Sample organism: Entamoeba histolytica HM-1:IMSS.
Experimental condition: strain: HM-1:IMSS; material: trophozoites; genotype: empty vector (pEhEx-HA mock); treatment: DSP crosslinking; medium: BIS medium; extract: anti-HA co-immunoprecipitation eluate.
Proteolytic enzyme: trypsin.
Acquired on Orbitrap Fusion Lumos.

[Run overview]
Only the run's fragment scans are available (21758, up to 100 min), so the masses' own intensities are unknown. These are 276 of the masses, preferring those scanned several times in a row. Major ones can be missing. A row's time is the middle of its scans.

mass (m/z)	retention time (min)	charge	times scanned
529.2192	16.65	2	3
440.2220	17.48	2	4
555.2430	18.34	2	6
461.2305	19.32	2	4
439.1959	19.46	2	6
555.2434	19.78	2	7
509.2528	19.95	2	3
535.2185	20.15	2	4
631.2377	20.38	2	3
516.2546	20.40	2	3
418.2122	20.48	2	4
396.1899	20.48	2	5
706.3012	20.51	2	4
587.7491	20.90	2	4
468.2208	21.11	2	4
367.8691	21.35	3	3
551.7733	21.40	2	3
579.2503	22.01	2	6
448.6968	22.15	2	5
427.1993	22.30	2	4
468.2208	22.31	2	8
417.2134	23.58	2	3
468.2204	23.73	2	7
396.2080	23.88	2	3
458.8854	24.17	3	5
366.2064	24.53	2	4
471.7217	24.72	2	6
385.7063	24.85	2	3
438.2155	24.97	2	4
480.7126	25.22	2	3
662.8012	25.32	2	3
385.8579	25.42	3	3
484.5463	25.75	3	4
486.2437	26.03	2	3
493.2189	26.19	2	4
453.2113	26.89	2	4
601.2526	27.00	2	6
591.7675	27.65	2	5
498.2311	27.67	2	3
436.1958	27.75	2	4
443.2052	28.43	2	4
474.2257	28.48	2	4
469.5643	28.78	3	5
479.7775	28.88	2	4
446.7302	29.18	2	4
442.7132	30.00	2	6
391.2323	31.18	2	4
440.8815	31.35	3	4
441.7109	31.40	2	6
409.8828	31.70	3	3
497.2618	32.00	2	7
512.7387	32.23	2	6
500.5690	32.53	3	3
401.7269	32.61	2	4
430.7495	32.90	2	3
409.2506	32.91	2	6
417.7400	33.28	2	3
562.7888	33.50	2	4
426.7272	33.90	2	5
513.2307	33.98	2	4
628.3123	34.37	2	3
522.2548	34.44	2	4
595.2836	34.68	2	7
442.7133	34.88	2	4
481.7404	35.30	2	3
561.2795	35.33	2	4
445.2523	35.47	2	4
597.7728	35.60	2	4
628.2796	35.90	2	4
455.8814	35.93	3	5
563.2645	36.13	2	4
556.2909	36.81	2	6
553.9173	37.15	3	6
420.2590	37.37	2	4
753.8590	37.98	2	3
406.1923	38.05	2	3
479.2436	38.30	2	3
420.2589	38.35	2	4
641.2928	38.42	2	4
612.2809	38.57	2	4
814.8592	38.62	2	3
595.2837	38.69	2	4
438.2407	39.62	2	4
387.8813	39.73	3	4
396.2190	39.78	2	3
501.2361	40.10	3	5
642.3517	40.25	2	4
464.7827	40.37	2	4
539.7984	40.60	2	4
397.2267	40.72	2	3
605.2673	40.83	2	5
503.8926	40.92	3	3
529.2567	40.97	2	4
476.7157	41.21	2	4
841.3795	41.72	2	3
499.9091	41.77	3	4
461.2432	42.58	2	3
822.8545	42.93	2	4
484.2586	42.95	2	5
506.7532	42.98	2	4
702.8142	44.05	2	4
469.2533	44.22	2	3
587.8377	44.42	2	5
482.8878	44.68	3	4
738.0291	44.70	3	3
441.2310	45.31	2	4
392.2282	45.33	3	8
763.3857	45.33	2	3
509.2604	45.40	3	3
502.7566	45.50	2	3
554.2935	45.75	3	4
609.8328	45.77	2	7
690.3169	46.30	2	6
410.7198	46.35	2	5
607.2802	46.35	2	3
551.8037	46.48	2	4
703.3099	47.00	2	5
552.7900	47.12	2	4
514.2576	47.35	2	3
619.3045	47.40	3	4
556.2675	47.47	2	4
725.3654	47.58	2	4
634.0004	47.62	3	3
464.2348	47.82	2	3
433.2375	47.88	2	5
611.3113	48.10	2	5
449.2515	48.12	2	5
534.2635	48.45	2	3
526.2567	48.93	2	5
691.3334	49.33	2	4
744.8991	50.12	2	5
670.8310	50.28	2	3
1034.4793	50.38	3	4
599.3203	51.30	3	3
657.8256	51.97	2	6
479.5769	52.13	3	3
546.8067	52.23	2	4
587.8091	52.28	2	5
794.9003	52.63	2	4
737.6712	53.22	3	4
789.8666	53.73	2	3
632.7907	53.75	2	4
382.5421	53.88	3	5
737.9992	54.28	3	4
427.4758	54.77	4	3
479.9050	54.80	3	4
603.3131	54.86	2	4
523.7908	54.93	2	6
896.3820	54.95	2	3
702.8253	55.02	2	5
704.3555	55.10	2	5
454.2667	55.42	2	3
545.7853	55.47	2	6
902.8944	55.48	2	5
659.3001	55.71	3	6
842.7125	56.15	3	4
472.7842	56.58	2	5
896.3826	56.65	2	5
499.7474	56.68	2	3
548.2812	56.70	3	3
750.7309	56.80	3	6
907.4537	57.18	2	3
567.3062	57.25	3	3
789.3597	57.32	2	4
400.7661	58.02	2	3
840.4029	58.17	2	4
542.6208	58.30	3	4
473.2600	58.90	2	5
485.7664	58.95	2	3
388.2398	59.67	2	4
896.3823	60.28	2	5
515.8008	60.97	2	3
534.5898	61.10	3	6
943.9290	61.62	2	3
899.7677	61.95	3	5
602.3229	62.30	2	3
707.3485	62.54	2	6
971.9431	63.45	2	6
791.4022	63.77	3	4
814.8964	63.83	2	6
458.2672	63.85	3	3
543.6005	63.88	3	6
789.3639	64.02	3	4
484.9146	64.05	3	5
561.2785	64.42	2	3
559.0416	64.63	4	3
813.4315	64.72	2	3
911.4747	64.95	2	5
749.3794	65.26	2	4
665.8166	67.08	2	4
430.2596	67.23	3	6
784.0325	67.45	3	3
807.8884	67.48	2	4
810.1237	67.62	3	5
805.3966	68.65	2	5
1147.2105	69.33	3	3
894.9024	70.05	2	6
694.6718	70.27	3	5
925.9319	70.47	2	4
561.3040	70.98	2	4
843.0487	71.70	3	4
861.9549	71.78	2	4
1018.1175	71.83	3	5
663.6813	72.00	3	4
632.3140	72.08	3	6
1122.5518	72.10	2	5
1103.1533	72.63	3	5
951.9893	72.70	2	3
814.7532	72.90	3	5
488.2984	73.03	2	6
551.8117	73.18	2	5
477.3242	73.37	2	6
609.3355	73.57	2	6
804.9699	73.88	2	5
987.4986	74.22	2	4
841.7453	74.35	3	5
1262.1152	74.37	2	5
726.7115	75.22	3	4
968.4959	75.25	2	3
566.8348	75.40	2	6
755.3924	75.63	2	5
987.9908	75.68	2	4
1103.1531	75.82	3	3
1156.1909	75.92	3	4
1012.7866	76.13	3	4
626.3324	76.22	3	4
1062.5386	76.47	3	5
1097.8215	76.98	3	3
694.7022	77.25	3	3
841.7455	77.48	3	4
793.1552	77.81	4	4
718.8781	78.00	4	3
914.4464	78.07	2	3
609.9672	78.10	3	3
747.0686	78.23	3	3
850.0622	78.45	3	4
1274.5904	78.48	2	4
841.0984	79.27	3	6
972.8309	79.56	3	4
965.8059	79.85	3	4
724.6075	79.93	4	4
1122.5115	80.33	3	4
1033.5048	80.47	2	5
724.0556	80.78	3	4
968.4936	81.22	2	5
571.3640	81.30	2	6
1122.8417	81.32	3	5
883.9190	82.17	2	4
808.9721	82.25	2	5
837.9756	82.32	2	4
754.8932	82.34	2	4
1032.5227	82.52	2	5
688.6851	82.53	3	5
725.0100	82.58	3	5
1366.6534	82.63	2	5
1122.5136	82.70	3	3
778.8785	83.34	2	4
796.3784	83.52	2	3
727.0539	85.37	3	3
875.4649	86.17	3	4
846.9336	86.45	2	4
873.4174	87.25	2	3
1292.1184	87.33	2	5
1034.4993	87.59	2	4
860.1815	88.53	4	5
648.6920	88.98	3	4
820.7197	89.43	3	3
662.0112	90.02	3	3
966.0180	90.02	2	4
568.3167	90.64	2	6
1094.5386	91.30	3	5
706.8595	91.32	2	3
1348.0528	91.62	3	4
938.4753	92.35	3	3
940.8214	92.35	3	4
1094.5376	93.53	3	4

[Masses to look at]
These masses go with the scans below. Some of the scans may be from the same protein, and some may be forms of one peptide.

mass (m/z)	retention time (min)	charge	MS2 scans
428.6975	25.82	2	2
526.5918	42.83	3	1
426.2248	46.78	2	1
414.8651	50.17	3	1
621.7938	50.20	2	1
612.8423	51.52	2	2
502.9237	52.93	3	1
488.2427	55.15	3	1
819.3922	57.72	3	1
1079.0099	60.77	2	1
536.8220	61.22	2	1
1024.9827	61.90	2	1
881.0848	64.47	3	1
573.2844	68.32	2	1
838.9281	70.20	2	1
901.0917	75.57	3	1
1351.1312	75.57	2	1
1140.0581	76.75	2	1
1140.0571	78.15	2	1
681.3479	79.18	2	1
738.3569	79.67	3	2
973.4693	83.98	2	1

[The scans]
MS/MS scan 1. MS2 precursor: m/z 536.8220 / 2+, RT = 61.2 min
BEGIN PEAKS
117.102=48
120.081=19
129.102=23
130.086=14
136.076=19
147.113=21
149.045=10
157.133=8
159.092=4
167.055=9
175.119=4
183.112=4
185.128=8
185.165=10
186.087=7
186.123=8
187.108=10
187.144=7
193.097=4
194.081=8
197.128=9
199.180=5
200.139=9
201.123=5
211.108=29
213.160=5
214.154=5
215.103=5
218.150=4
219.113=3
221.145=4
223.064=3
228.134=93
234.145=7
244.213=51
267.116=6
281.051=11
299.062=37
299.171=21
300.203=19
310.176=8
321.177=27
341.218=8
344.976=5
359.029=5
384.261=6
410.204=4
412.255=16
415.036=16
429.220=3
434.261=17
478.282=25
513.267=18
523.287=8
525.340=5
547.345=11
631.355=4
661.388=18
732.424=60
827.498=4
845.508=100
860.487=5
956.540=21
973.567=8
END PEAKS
What it could be:
  VQIANLLSSK: 0.99
From: Phospholipase B-like (EHI_114320, C4M8M7)
Annotated peaks: y1-18 129.102, y1-17 130.086, y1 147.113, internal IA-28 157.133, internal LS-18 183.112, internal IA 185.128, internal AN 186.087, a2 200.139, internal LS 201.123, b2-17 211.108, b2 228.134, y2 234.145, internal IAN 299.171, y3 321.177, b3 341.218, a4 384.261, b4 412.255, y4 434.261, y9-18^2+ 478.282, y5 547.345, y6 661.388, y7 732.424, y8-18 827.498, y8 845.508, y9-17 956.540, y9 973.567

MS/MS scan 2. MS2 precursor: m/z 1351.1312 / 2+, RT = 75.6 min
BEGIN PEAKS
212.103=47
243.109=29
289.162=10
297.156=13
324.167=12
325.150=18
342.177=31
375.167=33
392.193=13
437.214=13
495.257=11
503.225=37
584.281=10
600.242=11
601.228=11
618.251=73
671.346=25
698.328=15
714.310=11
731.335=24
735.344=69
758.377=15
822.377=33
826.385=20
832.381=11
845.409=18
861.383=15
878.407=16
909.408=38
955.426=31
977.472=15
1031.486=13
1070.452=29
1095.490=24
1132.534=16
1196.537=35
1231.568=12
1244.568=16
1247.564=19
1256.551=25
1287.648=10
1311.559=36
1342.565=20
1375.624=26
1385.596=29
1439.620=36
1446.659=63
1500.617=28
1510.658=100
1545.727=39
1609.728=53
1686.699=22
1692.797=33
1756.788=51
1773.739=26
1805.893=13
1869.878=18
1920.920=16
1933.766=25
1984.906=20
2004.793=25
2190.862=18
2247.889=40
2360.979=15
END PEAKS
What it could be:
  LTPNYQDLFVAQDTWSSPTTM(ox)NR: 0.99
From: Phospholipase B-like (EHI_114320, C4M8M7)
Annotated peaks: y2 289.162, internal PNY 375.167, internal PNYQ 503.225, internal PNYQD 618.251, y6-64 671.346, internal PNYQDL 731.335, y6 735.344, y7-64 758.377, y7 822.377, b7 832.381, y8-64 845.409, y8 909.408, y9-64 1031.486, y9 1095.490, y10-64 1132.534, y10 1196.537, y11-64 1247.564, y11 1311.559, y12-64 1375.624, y12 1439.620, y13-64 1446.659, y13 1510.658, y14-64 1545.727, y14 1609.728, y15-64 1692.797, y15 1756.788, y16 1869.878, y17 1984.906

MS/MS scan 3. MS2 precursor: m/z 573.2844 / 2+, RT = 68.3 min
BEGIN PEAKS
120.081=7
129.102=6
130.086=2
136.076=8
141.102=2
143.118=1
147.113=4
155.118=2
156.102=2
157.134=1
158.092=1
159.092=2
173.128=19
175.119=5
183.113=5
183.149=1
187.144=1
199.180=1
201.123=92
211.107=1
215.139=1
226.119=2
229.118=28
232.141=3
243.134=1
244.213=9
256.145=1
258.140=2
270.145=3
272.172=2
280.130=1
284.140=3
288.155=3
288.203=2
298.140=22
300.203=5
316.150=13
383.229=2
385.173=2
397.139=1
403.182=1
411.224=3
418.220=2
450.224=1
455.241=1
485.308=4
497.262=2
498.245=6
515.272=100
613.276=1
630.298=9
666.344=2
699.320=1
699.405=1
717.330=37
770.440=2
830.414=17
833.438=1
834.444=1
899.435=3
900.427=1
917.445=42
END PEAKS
What it could be:
  DLSLSDPWGR: 0.99
From: Phospholipase B-like (EHI_114320, C4M8M7)
Annotated peaks: y1-17 158.092, W immonium 159.092, y1 175.119, a2 201.123, b2-18 211.107, b2 229.118, y2 232.141, internal PW-28 256.145, internal PW 284.140, a3 288.155, b3-18 298.140, b3 316.150, internal SLSD 403.182, b4-18 411.224, y3 418.220, y8-18^2+ 450.224, y4-18 497.262, y4-17 498.245, y4 515.272, b6-18 613.276, y5 630.298, y6-18 699.320, y6 717.330, y7 830.414, y8-18 899.435, y8-17 900.427, y8 917.445

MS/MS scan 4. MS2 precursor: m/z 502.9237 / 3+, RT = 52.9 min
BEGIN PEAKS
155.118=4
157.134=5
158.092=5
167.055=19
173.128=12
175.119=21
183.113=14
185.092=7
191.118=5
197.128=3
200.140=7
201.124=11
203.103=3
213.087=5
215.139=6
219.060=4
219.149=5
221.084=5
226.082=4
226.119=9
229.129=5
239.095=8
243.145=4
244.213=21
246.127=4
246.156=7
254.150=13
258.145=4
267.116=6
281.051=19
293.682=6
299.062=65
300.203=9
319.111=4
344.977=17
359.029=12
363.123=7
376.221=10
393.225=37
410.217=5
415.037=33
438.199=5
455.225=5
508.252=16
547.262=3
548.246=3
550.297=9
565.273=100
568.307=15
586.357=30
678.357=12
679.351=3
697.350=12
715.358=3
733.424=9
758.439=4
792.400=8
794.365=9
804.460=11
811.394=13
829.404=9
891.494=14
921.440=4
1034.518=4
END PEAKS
What it could be:
  ETNKLENIGDFAR: 0.99
From: Actin, putative (EHI_163580, C4M3T9)
Annotated peaks: y1-17 158.092, y1 175.119, a2 203.103, b2-18 213.087, y2-17 229.129, y2 246.156, y3 393.225, b4-18 455.225, y4 508.252, y5-18 547.262, y5-17 548.246, y5 565.273, b5-18 568.307, y6 678.357, b6-18 697.350, b6 715.358, y7 792.400, b7-18 811.394, b7 829.404, y8 921.440, y9 1034.518

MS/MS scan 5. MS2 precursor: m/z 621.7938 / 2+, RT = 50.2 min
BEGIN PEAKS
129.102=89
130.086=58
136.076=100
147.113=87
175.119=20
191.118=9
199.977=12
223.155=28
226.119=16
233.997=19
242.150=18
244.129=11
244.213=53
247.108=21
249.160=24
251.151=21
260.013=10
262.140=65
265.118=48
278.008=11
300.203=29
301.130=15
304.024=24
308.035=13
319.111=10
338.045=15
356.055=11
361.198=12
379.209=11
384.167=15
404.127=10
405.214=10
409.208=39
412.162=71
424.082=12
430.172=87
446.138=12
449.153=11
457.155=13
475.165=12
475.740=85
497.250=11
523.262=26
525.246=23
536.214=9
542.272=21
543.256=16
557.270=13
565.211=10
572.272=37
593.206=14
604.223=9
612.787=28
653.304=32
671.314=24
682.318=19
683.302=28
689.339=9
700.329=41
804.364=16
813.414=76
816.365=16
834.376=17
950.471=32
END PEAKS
What it could be:
  EYHIQYFDK: 0.99
From: Phospholipase B-like (EHI_114320, C4M8M7)
Annotated peaks: y1-18 129.102, y1-17 130.086, Y immonium 136.076, y1 147.113, internal HI-28 223.155, internal IQ 242.150, y2-18 244.129, internal HI 251.151, y2 262.140, a2 265.118, internal YH 301.130, internal HIQ 379.209, internal IQY 405.214, y3 409.208, b3-18 412.162, b3 430.172, y7^2+ 475.740, b4-18 525.246, internal YHIQ 542.272, b4 543.256, y8^2+ 557.270, y4 572.272, p-18^2+ 612.787, b5-18 653.304, b5 671.314, y5-18 682.318, y5-17 683.302, y5 700.329, y6 813.414, b6-18 816.365, b6 834.376, y7 950.471

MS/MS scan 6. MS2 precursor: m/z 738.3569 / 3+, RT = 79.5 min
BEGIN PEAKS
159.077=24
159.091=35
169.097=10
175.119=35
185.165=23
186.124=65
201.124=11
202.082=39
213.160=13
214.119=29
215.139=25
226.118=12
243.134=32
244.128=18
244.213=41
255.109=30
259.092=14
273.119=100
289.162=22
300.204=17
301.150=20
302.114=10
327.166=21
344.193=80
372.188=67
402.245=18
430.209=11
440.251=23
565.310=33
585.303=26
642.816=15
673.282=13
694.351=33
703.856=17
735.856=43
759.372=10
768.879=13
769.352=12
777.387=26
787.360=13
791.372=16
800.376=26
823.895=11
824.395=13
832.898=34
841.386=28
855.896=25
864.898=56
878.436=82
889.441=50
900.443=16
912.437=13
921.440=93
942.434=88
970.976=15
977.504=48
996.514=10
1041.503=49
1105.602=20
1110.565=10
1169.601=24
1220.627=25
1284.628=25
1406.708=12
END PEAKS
What it could be:
  ASNVIEEWDKVTM(ox)EYINR: 0.99
From: Phospholipase B-like (EHI_114320, C4M8M7)
Annotated peaks: b2 159.077, W immonium 159.091, y1 175.119, internal VI-28 185.165, internal NV-28 186.124, internal VT 201.124, internal SN 202.082, internal VI 213.160, internal NV 214.119, internal IE-28 215.139, internal IE 243.134, internal DK 244.128, b3-18 255.109, internal EE 259.092, b3 273.119, y2 289.162, internal SNV 301.150, internal WD 302.114, a4 344.193, b4 372.188, y3 402.245, internal WDK 430.209, y4 565.310, y9^2+ 585.303, y10^2+ 642.816, y5 694.351, y11-64^2+ 703.856, y11^2+ 735.856, y6-64 777.387, y12-18^2+ 791.372, y12^2+ 800.376, y13-64^2+ 832.898, y6 841.386, y13-18^2+ 855.896, y13^2+ 864.898, y7-64 878.436, y14-64^2+ 889.441, y14-18^2+ 912.437, y14^2+ 921.440, y7 942.434, y15^2+ 970.976, y8-64 977.504, y8 1041.503, y9-64 1105.602, y9 1169.601, y10-64 1220.627, y10 1284.628, y11-64 1406.708

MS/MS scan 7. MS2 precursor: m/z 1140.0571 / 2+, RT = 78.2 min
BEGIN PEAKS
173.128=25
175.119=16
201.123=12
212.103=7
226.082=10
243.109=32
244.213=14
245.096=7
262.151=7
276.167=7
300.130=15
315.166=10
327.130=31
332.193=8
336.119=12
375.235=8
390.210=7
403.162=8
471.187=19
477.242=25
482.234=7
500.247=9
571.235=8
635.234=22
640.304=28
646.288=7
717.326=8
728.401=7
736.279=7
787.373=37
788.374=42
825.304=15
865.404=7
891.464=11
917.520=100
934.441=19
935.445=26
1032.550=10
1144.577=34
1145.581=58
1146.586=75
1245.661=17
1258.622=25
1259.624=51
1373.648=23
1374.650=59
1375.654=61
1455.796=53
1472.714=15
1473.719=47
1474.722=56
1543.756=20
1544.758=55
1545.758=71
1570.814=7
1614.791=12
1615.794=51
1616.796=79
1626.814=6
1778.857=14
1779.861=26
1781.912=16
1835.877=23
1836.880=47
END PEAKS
What it could be:
  YNGYPNDPLVNDPGQFILSR: 0.99
From: Phospholipase B-like (EHI_114320, C4M8M7)
Annotated peaks: y1 175.119, y2 262.151, y3 375.235, y13^2+ 728.401, y16^2+ 891.464, y8 917.520, y9 1032.550, y10 1146.586, y11 1245.661, y13 1455.796, y14 1570.814, y16 1781.912
Likely also present: SLNQGYAAVDNPLFFYSNTR/2 at m/z 1139.05, with b2 201.123, y2 276.167, b3 315.166, y3 390.210, y4 477.242, b5 500.247, y5 640.304, y6 787.373, y7 934.441, y9 1144.577, y10 1258.622, y11 1373.648, y12 1472.714, y13 1543.756, y14 1614.791

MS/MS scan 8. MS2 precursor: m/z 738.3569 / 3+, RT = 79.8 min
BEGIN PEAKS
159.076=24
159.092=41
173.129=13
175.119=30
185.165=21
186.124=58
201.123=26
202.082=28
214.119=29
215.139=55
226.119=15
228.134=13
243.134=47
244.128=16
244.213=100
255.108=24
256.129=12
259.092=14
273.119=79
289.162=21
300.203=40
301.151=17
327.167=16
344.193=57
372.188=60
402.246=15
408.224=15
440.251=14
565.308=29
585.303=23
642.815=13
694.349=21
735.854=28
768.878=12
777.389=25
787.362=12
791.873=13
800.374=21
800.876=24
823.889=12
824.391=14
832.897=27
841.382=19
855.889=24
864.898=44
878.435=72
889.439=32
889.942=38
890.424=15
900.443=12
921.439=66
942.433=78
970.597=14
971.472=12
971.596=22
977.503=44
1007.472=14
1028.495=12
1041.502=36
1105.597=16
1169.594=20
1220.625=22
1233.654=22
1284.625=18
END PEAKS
The same precursor as scan 6 and at about the same time. Recurring here: scan 6's y9, y9^2+, y10, y10^2+, y11^2+, y12^2+, y13^2+ and y14^2+.
What it could be:
  ASNVIEEWDKVTM(ox)EYINR: 0.99
From: Phospholipase B-like (EHI_114320, C4M8M7)
Annotated peaks: b2 159.076, W immonium 159.092, internal VT-28 173.129, y1 175.119, internal NV-28 186.124, internal VT 201.123, internal SN 202.082, internal NV 214.119, internal IE-28 215.139, internal IN 228.134, internal IE 243.134, internal DK 244.128, b3-18 255.108, internal EE 259.092, b3 273.119, y2 289.162, internal SNV 301.151, a4 344.193, b4 372.188, y3 402.246, y4 565.308, y9^2+ 585.303, y10^2+ 642.815, y5 694.349, y11^2+ 735.854, y6-64 777.389, y12^2+ 800.374, y12^2+ iso1 800.876, y13-64^2+ 832.897, y6 841.382, y13-18^2+ 855.889, y13^2+ 864.898, y7-64 878.435, y14-64^2+ 889.439, y14-64^2+ iso1 889.942, y14^2+ 921.439, y7 942.433, y8-64 977.503, y8 1041.502, y9-64 1105.597, y9 1169.594, y10-64 1220.625, y10 1284.625

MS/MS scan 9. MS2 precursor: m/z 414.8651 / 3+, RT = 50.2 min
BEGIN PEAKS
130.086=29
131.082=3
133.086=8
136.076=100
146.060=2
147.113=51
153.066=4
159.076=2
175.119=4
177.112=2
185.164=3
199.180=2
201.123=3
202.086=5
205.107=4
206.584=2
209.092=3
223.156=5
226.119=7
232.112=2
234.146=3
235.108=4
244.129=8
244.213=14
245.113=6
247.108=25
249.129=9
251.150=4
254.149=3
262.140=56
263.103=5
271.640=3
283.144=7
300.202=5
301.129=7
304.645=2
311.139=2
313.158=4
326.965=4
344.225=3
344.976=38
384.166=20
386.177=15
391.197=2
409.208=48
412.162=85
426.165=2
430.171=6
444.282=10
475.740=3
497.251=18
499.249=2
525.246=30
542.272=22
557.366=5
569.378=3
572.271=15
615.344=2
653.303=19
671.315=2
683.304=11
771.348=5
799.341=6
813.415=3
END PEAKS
Same neutral mass as scan 5, at another charge and at about the same time. Recurring here: scan 5's b3, b5, y1, y2, y3, y4, y6 and y7^2+.
What it could be:
  EYHIQYFDK: 0.99
From: Phospholipase B-like (EHI_114320, C4M8M7)
Annotated peaks: y1-17 130.086, Y immonium 136.076, y1 147.113, y3^2+ 205.107, b3-18^2+ 206.584, internal HI-28 223.156, internal FD-28 235.108, y2-18 244.129, y2-17 245.113, internal HI 251.150, y2 262.140, internal FD 263.103, internal YF-28 283.144, internal YH 301.129, internal YF 311.139, y3-18 391.197, y3 409.208, b3-18 412.162, internal YFD 426.165, b3 430.171, y7^2+ 475.740, b4-18 525.246, internal YHIQ 542.272, y4 572.271, b5-18 653.303, b5 671.315, y5-17 683.304, y6 813.415

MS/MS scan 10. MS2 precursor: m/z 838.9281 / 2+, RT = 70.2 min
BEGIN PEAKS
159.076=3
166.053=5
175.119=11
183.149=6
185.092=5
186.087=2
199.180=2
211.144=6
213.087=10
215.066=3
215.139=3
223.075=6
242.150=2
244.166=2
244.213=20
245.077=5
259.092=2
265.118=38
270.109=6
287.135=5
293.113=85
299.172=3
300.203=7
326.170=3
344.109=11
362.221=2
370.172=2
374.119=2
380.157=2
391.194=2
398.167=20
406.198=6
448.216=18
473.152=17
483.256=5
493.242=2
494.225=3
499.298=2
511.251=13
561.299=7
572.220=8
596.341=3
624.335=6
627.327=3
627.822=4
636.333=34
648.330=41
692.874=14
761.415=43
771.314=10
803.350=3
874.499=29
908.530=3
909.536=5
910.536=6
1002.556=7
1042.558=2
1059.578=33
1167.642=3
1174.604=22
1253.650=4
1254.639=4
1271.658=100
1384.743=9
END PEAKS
What it could be:
  YELPDGQIISIGSER: 0.99
From: Actin, putative (EHI_163580, C4M3T9)
Annotated peaks: y1 175.119, internal LP-28 183.149, internal PD-28 185.092, internal GQ 186.087, internal LP 211.144, internal PD 213.087, internal QI 242.150, a2 265.118, internal PDG 270.109, y2-17 287.135, b2 293.113, internal GQI 299.172, internal LPD 326.170, y3 391.194, internal PDGQ 398.167, b3 406.198, y4 448.216, internal PDGQI 511.251, y5 561.299, internal PDGQII 624.335, y12-18^2+ 627.327, y12-17^2+ 627.822, y12^2+ 636.333, y6 648.330, y13^2+ 692.874, y7 761.415, b7 803.350, y8 874.499, y9 1002.556, y10-17 1042.558, y10 1059.578, y11 1174.604, y12-18 1253.650, y12-17 1254.639, y12 1271.658, y13 1384.743

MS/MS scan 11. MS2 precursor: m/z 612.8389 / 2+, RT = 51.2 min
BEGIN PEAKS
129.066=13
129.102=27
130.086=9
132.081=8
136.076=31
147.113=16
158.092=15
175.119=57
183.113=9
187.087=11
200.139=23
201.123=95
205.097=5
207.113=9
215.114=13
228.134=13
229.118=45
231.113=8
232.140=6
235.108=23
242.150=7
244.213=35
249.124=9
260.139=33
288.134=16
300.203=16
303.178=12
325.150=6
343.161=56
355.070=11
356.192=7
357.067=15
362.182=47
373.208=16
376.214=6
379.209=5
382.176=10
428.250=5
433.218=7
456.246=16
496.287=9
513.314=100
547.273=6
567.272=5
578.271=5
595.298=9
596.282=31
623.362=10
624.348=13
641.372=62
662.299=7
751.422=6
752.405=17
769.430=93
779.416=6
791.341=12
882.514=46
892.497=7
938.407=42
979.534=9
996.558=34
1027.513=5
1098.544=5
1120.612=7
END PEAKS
What it could be:
  DLNLQQPIQR: 0.99
From: Actin, putative (EHI_163580, C4M3T9)
Annotated peaks: y1-17 158.092, y1 175.119, internal LN-28 200.139, a2 201.123, internal LN 228.134, b2 229.118, internal LQ 242.150, y2 303.178, b3-18 325.150, b3 343.161, internal NLQ 356.192, a4 428.250, b4 456.246, y4-17 496.287, y4 513.314, b5-17 567.272, y5-17 624.348, y5 641.372, y6-17 752.405, y6 769.430, y7 882.514, y8-17 979.534, y8 996.558

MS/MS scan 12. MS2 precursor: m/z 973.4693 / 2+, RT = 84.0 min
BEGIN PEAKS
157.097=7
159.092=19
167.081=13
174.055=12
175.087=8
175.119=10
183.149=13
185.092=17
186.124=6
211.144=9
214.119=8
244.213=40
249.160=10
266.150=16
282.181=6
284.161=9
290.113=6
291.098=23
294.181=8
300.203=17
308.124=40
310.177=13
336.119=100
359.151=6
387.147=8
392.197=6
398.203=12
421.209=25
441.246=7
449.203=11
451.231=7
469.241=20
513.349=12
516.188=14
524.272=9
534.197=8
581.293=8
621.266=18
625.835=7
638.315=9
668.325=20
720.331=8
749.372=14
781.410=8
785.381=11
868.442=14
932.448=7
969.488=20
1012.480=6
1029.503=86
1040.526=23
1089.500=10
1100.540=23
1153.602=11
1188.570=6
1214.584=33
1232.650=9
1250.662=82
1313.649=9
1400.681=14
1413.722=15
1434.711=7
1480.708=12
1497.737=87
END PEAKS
What it could be:
  N(deam)GYIPSVNAPFFNDVYK: 0.95
From: Phospholipase B-like (EHI_114320, C4M8M7)
Annotated peaks: internal PS-28 157.097, internal PS-18 167.081, internal IP-28 183.149, internal PS 185.092, internal VN-28 186.124, internal IP 211.144, internal VN 214.119, internal PSV-18 266.150, internal PSV 284.161, a3 308.124, y2 310.177, b3 336.119, internal PFF 392.197, internal PSVN 398.203, a4 421.209, b4 449.203, internal PSVNA 469.241, y4 524.272, internal PFFND 621.266, y5 638.315, internal PFFNDV 720.331, y13^2+ 749.372, y6 785.381, y7 932.448, y8-17 1012.480, y8 1029.503, y9 1100.540, y10 1214.584, y11 1313.649, y12 1400.681, y13-17 1480.708, y13 1497.737

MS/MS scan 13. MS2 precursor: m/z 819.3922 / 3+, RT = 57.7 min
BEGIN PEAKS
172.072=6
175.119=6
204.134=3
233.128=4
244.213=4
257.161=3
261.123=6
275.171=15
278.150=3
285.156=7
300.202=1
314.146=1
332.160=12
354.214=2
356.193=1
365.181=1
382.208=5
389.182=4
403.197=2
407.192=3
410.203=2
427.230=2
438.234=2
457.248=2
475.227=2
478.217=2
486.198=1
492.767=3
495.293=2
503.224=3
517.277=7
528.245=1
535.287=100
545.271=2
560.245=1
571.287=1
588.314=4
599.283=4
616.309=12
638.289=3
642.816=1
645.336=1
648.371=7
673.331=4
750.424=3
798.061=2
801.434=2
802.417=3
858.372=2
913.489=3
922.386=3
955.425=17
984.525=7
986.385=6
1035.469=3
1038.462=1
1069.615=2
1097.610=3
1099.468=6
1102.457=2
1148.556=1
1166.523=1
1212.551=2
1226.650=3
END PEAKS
What it could be:
  RPQPGTLYAIEQM(ox)PGYYGAGDR: 0.99
From: Phospholipase B-like (EHI_114320, C4M8M7)
Annotated peaks: y1 175.119, b8^2+ 457.248, y5 475.227, y9^2+ 478.217, b9^2+ 492.767, y6 638.289, b7 750.424, p-64^3+ 798.061, y8 858.372, b8 913.489, y9 955.425, b9 984.525, y10-64 1038.462, a10 1069.615, b10 1097.610, y10 1102.457, y11-64 1166.523, b11 1226.650
Likely also present: LGANAILGC(cam)SM(ox)SIC(cam)R/2 at m/z 819.89, with b4 356.193, b5 427.230, y8 986.385, y9 1099.468, y10 1212.551

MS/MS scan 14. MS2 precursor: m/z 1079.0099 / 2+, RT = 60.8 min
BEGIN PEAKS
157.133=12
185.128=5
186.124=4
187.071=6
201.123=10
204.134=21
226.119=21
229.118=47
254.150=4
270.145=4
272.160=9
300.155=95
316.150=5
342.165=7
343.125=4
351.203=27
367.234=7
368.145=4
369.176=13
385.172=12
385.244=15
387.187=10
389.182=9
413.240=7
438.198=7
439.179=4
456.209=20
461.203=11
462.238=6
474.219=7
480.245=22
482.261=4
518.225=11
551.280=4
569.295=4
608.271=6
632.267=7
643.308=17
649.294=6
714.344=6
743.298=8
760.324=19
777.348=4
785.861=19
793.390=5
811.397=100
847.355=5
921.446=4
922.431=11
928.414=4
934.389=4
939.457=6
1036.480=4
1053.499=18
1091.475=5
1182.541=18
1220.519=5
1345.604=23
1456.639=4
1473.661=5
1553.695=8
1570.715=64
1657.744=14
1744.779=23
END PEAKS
What it could be:
  IDAISSPQYENQPAYEFGK: 0.99
From: Phospholipase B-like (EHI_114320, C4M8M7)
Annotated peaks: internal AI-28 157.133, internal AI 185.128, y2-18 186.124, internal DA 187.071, a2 201.123, y2 204.134, internal PQ 226.119, b2 229.118, a3 272.160, b3 300.155, y3 351.203, a4 385.244, internal DAIS 387.187, internal PQY 389.182, b4 413.240, internal PAYE 461.203, y4-18 462.238, y4 480.245, b5-18 482.261, internal PQYE 518.225, b6-18 569.295, internal PAYEF 608.271, internal PQYEN 632.267, y5 643.308, y6 714.344, internal PQYENQ 760.324, y13-17^2+ 777.348, y13^2+ 785.861, y7-18 793.390, y7 811.397, y8-18 921.446, y8-17 922.431, y8 939.457, y9-17 1036.480, y9 1053.499, y10 1182.541, y11 1345.604, y12-17 1456.639, y12 1473.661, y13-17 1553.695, y13 1570.715, y14 1657.744, y15 1744.779

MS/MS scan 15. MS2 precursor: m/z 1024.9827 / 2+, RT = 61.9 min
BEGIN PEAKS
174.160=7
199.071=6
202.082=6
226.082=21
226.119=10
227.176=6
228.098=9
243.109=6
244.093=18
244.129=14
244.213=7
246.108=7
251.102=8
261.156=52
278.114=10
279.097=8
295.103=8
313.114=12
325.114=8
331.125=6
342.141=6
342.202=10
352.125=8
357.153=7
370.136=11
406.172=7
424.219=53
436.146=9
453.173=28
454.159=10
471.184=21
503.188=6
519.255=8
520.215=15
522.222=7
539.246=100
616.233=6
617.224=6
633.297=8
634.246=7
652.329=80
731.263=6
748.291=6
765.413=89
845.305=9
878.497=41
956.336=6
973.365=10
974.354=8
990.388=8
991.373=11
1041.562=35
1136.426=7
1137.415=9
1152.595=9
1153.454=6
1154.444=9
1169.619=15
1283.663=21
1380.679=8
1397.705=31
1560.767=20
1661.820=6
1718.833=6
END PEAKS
What it could be:
  ENSGTYNNQYIIIDYNK: 0.99
From: Phospholipase B-like (EHI_114320, C4M8M7)
Annotated peaks: internal NS 202.082, b2-18 226.082, internal II 227.176, internal SGT-18 228.098, internal NQ 243.109, b2 244.093, y2-17 244.129, internal SGT 246.108, internal DY-28 251.102, y2 261.156, internal YN 278.114, internal DY 279.097, b3-18 313.114, b3 331.125, internal IID 342.202, internal NNQ 357.153, b4-18 370.136, internal NQY 406.172, y3 424.219, b5-18 471.184, internal NQYI 519.255, internal YNNQ 520.215, y4-17 522.222, y4 539.246, b6-18 634.246, y5 652.329, b7-18 748.291, y6 765.413, y7 878.497, b9-18 990.388, b9-17 991.373, y8 1041.562, y9-17 1152.595, b10-18 1153.454, b10-17 1154.444, y9 1169.619, y10 1283.663, y11-17 1380.679, y11 1397.705, y12 1560.767, y13 1661.820, y14 1718.833

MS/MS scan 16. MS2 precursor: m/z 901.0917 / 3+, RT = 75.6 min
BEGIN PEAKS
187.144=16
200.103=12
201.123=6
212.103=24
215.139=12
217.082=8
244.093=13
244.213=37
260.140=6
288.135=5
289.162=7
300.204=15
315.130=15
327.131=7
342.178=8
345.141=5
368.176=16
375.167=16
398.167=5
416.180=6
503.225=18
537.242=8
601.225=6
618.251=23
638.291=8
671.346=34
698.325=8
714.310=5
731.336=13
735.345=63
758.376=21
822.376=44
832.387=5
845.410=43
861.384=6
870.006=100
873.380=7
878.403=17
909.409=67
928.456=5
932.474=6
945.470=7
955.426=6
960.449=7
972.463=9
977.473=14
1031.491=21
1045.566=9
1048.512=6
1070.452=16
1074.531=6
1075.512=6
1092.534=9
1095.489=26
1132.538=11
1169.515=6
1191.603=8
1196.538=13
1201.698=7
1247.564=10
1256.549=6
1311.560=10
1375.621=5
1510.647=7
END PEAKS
The same neutral mass as scan 2, in a different charge state and at about the same time. The peaks in common include that scan's y2, y6, y7, y8, y9, y10, y11 and y13.
What it could be:
  LTPNYQDLFVAQDTWSSPTTM(ox)NR: 0.99
From: Phospholipase B-like (EHI_114320, C4M8M7)
Annotated peaks: a2 187.144, b2 215.139, y2 289.162, internal AQD 315.130, internal QDT-18 327.131, internal QDT 345.141, y6^2+ 368.176, internal PNY 375.167, internal AQDT 416.180, internal PNYQ 503.225, y4 537.242, internal PNYQD 618.251, y5 638.291, y6-64 671.346, internal PNYQDL 731.336, y6 735.345, y7-64 758.376, y7 822.376, b7 832.387, y8-64 845.410, y8 909.409, b8 945.470, y9-64 1031.491, b9-18 1074.531, b9-17 1075.512, b9 1092.534, y9 1095.489, y10-64 1132.538, b10 1191.603, y10 1196.538, y11-64 1247.564, y11 1311.560, y12-64 1375.621, y13 1510.647

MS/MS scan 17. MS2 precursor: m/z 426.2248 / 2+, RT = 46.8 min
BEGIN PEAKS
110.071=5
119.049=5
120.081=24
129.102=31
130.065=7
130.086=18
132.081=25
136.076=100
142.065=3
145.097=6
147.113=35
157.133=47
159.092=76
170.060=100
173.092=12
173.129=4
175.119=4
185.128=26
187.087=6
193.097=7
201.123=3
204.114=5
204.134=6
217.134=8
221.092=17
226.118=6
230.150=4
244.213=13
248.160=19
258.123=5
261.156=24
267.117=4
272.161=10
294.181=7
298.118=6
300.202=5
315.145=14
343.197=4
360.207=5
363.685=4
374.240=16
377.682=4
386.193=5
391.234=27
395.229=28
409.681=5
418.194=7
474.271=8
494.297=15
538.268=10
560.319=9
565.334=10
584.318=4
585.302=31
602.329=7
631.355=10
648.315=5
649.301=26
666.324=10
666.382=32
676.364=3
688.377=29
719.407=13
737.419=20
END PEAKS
What it could be:
  YGAWIGGK: 0.99
From: Actin, putative (EHI_163580, C4M3T9)
Annotated peaks: y1-18 129.102, y1-17 130.086, Y immonium 136.076, y1 147.113, W immonium 159.092, a2 193.097, y2 204.134, b2 221.092, y3 261.156, internal GAW 315.145, y4 374.240, y5 560.319, y6 631.355, b6 648.315, y7 688.377
Likely also present: LATAVFTK/2 at m/z 425.76, with b2 185.128, y2 248.160, y3 395.229, y4 494.297, y5 565.334, y6 666.382, y7 737.419

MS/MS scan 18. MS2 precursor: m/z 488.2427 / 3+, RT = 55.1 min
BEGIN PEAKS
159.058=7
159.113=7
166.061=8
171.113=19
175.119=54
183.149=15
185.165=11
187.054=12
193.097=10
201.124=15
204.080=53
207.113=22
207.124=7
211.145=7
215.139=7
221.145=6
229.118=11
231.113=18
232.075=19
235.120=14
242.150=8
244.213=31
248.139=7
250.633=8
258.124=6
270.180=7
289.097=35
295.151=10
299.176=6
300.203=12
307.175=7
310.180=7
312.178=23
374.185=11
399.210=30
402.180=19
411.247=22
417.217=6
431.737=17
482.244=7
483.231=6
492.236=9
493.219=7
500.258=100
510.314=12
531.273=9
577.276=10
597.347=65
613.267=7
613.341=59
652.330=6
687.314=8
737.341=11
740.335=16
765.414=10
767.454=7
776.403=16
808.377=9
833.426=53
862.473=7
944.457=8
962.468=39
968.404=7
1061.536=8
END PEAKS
What it could be:
  C(cam)AGLVEGYLTSHR: 0.99
From: Phospholipase B-like (EHI_114320, C4M8M7)
Annotated peaks: internal GL 171.113, y1 175.119, internal VE-28 201.124, a2 204.080, internal LT 215.139, internal VE 229.118, b2 232.075, internal AGL 242.150, y4^2+ 250.633, internal GLV 270.180, b3 289.097, y2-17 295.151, y5^2+ 307.175, y2 312.178, a4 374.185, y3 399.210, b4 402.180, y7^2+ 417.217, y4-18 482.244, y4 500.258, y9^2+ 531.273, y5 613.341, b7 687.314, y6 776.403, y7 833.426, y8-18 944.457, y8 962.468, y9 1061.536
Likely also present: QFPHPFAC(cam)SNGISVVHR/4 at m/z 489.00, with y3 411.247, y4 510.314, y5 597.347, y7 767.454

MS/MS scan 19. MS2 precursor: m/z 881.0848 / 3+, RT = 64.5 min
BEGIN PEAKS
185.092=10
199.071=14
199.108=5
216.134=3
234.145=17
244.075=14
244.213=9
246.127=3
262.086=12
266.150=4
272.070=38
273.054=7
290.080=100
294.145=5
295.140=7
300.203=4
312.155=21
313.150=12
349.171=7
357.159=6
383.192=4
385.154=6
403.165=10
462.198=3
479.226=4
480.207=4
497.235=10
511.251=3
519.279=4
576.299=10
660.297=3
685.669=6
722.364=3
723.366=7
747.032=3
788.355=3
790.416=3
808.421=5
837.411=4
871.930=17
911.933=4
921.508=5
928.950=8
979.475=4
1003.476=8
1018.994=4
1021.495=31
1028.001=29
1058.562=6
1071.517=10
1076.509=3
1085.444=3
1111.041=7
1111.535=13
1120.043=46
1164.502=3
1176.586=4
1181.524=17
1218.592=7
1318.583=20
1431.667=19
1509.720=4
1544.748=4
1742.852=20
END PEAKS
What it could be:
  EC(cam)IPSPTNPTILHC(cam)PSNFGGLDSK: 0.99
From: Phospholipase B-like (EHI_114320, C4M8M7)
Annotated peaks: internal PS 185.092, internal PT 199.108, y2-18 216.134, y2 234.145, a2 262.086, b2-18 272.070, b2 290.080, internal PTN-18 295.140, internal PTN 313.150, y3 349.171, internal PSPT 383.192, b3-18 385.154, b3 403.165, internal PSPTN 497.235, y10^2+ 511.251, y5 519.279, y6 576.299, internal PTILHC(cam) 722.364, y7 723.366, y21^3+ 747.032, y8 837.411, y16^2+ 871.930, y17^2+ 928.950, y18^2+ 979.475, y10-18 1003.476, y19-18^2+ 1018.994, y10 1021.495, y19^2+ 1028.001, y20^2+ 1071.517, y21-18^2+ 1111.041, y21-17^2+ 1111.535, y21^2+ 1120.043, y11-17 1164.502, y22^2+ 1176.586, y11 1181.524, y12 1318.583, y13 1431.667, y14 1544.748, y16 1742.852

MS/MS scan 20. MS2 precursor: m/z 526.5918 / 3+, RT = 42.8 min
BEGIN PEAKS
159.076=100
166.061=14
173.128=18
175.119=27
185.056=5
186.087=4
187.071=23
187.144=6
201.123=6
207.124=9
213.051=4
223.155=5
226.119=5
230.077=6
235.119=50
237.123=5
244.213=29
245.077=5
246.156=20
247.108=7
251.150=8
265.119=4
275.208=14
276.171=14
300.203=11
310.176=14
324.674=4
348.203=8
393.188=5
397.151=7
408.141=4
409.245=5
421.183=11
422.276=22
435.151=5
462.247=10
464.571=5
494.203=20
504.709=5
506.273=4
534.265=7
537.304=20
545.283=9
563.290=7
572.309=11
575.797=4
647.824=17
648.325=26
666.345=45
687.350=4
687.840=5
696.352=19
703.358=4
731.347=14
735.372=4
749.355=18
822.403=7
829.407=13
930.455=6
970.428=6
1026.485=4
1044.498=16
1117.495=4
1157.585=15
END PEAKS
What it could be:
  DAPHINTYEDFKK: 0.99
From: Phospholipase B-like (EHI_114320, C4M8M7)
Annotated peaks: a2 159.076, b2 187.071, internal PH-28 207.124, internal HI-28 223.155, internal PH 235.119, internal TY-28 237.123, internal ED 245.077, internal TY-18 247.108, internal HI 251.150, internal TY 265.119, y2 275.208, internal FK 276.171, y5-18^2+ 324.674, internal PHI 348.203, a4 393.188, internal YED 408.141, b4 421.183, y3 422.276, internal PHIN 462.247, y11^3+ 464.571, a5 506.273, b5 534.265, y4 537.304, internal PHINT 563.290, y10^2+ 647.824, y10^2+ iso1 648.325, y5 666.345, y11-18^2+ 687.350, y11-17^2+ 687.840, y11^2+ 696.352, b7-18 731.347, b7 749.355, y6 829.407, y7 930.455, y8-18 1026.485, y8 1044.498, y9 1157.585

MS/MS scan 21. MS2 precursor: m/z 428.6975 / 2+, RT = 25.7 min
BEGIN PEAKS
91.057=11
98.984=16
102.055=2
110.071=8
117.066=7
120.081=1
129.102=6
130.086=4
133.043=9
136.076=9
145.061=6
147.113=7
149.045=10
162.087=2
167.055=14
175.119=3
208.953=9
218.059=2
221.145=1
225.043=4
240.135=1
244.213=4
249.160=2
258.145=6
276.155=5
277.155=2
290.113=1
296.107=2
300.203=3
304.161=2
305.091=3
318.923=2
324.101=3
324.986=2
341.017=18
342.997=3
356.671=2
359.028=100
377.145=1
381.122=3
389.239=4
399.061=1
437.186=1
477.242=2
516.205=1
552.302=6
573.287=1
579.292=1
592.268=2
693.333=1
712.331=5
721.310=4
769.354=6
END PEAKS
What it could be:
  SGC(cam)YIEK: 0.99
From: Phospholipase B-like (EHI_114320, C4M8M7)
Annotated peaks: E immonium 102.055, a2 117.066, y1-18 129.102, y1-17 130.086, C(cam) immonium 133.043, Y immonium 136.076, b2 145.061, y1 147.113, y2-18 258.145, y2 276.155, b3 305.091, y5^2+ 356.671, internal GC(cam)Y 381.122, y3 389.239, internal C(cam)YI 437.186, y4 552.302, y5 712.331, y6 769.354

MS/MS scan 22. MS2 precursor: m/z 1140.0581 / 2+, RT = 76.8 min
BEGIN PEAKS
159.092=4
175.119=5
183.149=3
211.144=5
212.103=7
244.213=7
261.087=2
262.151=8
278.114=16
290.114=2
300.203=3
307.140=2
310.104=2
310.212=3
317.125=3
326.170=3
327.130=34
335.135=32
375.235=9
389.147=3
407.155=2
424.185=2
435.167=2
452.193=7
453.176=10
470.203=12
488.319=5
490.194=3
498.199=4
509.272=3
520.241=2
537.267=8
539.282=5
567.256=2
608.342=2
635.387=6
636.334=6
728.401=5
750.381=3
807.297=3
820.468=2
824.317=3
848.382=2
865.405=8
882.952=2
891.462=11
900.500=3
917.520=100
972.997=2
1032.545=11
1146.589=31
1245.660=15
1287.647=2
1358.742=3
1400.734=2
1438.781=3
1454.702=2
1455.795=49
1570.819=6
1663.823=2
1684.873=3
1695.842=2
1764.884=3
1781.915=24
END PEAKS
The same precursor as scan 7. The peaks in common include scan 7's y9, y10, y11, y13, y13^2+, y14, y16 and y16^2+.
What it could be:
  YNGYPNDPLVNDPGQFILSR: 0.99
From: Phospholipase B-like (EHI_114320, C4M8M7)
Annotated peaks: y1 175.119, internal PL-28 183.149, internal PL 211.144, internal PN 212.103, b2-17 261.087, y2 262.151, b2 278.114, a3 307.140, internal PLV 310.212, b3-18 317.125, internal DPL 326.170, internal PND 327.130, b3 335.135, y3 375.235, internal PNDP 424.185, a4 470.203, y4 488.319, internal YPND 490.194, b4 498.199, internal PNDPL 537.267, internal PLVND 539.282, y5 635.387, internal PNDPLV 636.334, y13^2+ 728.401, b7-17 807.297, y7 820.468, b7 824.317, y16-17^2+ 882.952, y16^2+ 891.462, y8-17 900.500, y8 917.520, y17^2+ 972.997, y9 1032.545, y10 1146.589, y11 1245.660, y12 1358.742, y13-17 1438.781, y13 1455.795, y14 1570.819, y15 1684.873, y16-17 1764.884, y16 1781.915

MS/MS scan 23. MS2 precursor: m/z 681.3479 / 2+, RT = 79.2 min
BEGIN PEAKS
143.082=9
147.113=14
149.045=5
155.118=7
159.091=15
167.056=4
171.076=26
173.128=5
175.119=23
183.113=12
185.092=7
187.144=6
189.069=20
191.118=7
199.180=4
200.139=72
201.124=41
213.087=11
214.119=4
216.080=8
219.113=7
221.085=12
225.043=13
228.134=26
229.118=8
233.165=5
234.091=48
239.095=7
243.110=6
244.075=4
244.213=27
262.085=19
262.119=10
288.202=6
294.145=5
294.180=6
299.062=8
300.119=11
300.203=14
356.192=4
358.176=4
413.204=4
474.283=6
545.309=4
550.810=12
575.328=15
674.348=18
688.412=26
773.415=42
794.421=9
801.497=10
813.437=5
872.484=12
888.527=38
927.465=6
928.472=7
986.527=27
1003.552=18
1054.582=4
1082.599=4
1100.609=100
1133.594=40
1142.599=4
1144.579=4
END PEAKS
What it could be:
  C(cam)TPDSILTWIR: 0.99
From: Phospholipase B-like (EHI_114320, C4M8M7)
Annotated peaks: W immonium 159.091, y1 175.119, a2 234.091, b2-18 244.075, b2 262.085, y2 288.202, internal PDS 300.119, internal PDSI 413.204, y3 474.283, y9^2+ 550.810, y4 575.328, y5 688.412, y6 801.497, y7 888.527, y8-17 986.527, y8 1003.552, y9-18 1082.599, y9 1100.609

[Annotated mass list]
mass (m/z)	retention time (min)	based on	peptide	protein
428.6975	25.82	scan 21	SGC(cam)YIEK	Phospholipase B-like (C4M8M7)
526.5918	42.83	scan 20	DAPHINTYEDFKK	Phospholipase B-like (C4M8M7)
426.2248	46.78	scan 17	YGAWIGGK	Actin, putative (C4M3T9)
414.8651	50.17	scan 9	EYHIQYFDK	Phospholipase B-like (C4M8M7)
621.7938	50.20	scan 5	EYHIQYFDK	Phospholipase B-like (C4M8M7)
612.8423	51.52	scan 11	DLNLQQPIQR	Actin, putative (C4M3T9)
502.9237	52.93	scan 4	ETNKLENIGDFAR	Actin, putative (C4M3T9)
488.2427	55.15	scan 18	C(cam)AGLVEGYLTSHR	Phospholipase B-like (C4M8M7)
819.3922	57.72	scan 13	RPQPGTLYAIEQM(ox)PGYYGAGDR	Phospholipase B-like (C4M8M7)
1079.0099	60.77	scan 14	IDAISSPQYENQPAYEFGK	Phospholipase B-like (C4M8M7)
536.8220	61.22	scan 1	VQIANLLSSK	Phospholipase B-like (C4M8M7)
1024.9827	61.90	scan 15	ENSGTYNNQYIIIDYNK	Phospholipase B-like (C4M8M7)
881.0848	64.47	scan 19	EC(cam)IPSPTNPTILHC(cam)PSNFGGLDSK	Phospholipase B-like (C4M8M7)
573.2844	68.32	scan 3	DLSLSDPWGR	Phospholipase B-like (C4M8M7)
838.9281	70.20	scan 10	YELPDGQIISIGSER	Actin, putative (C4M3T9)
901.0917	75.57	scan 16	LTPNYQDLFVAQDTWSSPTTM(ox)NR	Phospholipase B-like (C4M8M7)
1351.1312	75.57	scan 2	LTPNYQDLFVAQDTWSSPTTM(ox)NR	Phospholipase B-like (C4M8M7)
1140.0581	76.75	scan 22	YNGYPNDPLVNDPGQFILSR	Phospholipase B-like (C4M8M7)
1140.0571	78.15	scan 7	YNGYPNDPLVNDPGQFILSR	Phospholipase B-like (C4M8M7)
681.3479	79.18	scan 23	C(cam)TPDSILTWIR	Phospholipase B-like (C4M8M7)
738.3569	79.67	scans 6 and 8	ASNVIEEWDKVTM(ox)EYINR	Phospholipase B-like (C4M8M7)
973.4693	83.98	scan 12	N(deam)GYIPSVNAPFFNDVYK	Phospholipase B-like (C4M8M7)

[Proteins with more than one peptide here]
- Scans 1, 2, 3, 5, 6, 7, 8, 9, 12, 13, 14, 15, 16, 18, 19, 20, 21, 22 and 23: 15 peptides of Phospholipase B-like (EHI_114320, C4M8M7). These scans cover residues 19-25, 76-88, 98-115, 126-135, 217-239, 243-251, 298-318, 332-348, 354-375, 382-398, 428-440, 444-463, 470-493 and 505-523 of its 550 residues.
- Scans 4, 10, 11 and 17: 4 peptides of Actin, putative (EHI_163580, C4M3T9). These scans cover residues 38-50, 54-63, 229-243 and 326-333 of its 365 residues.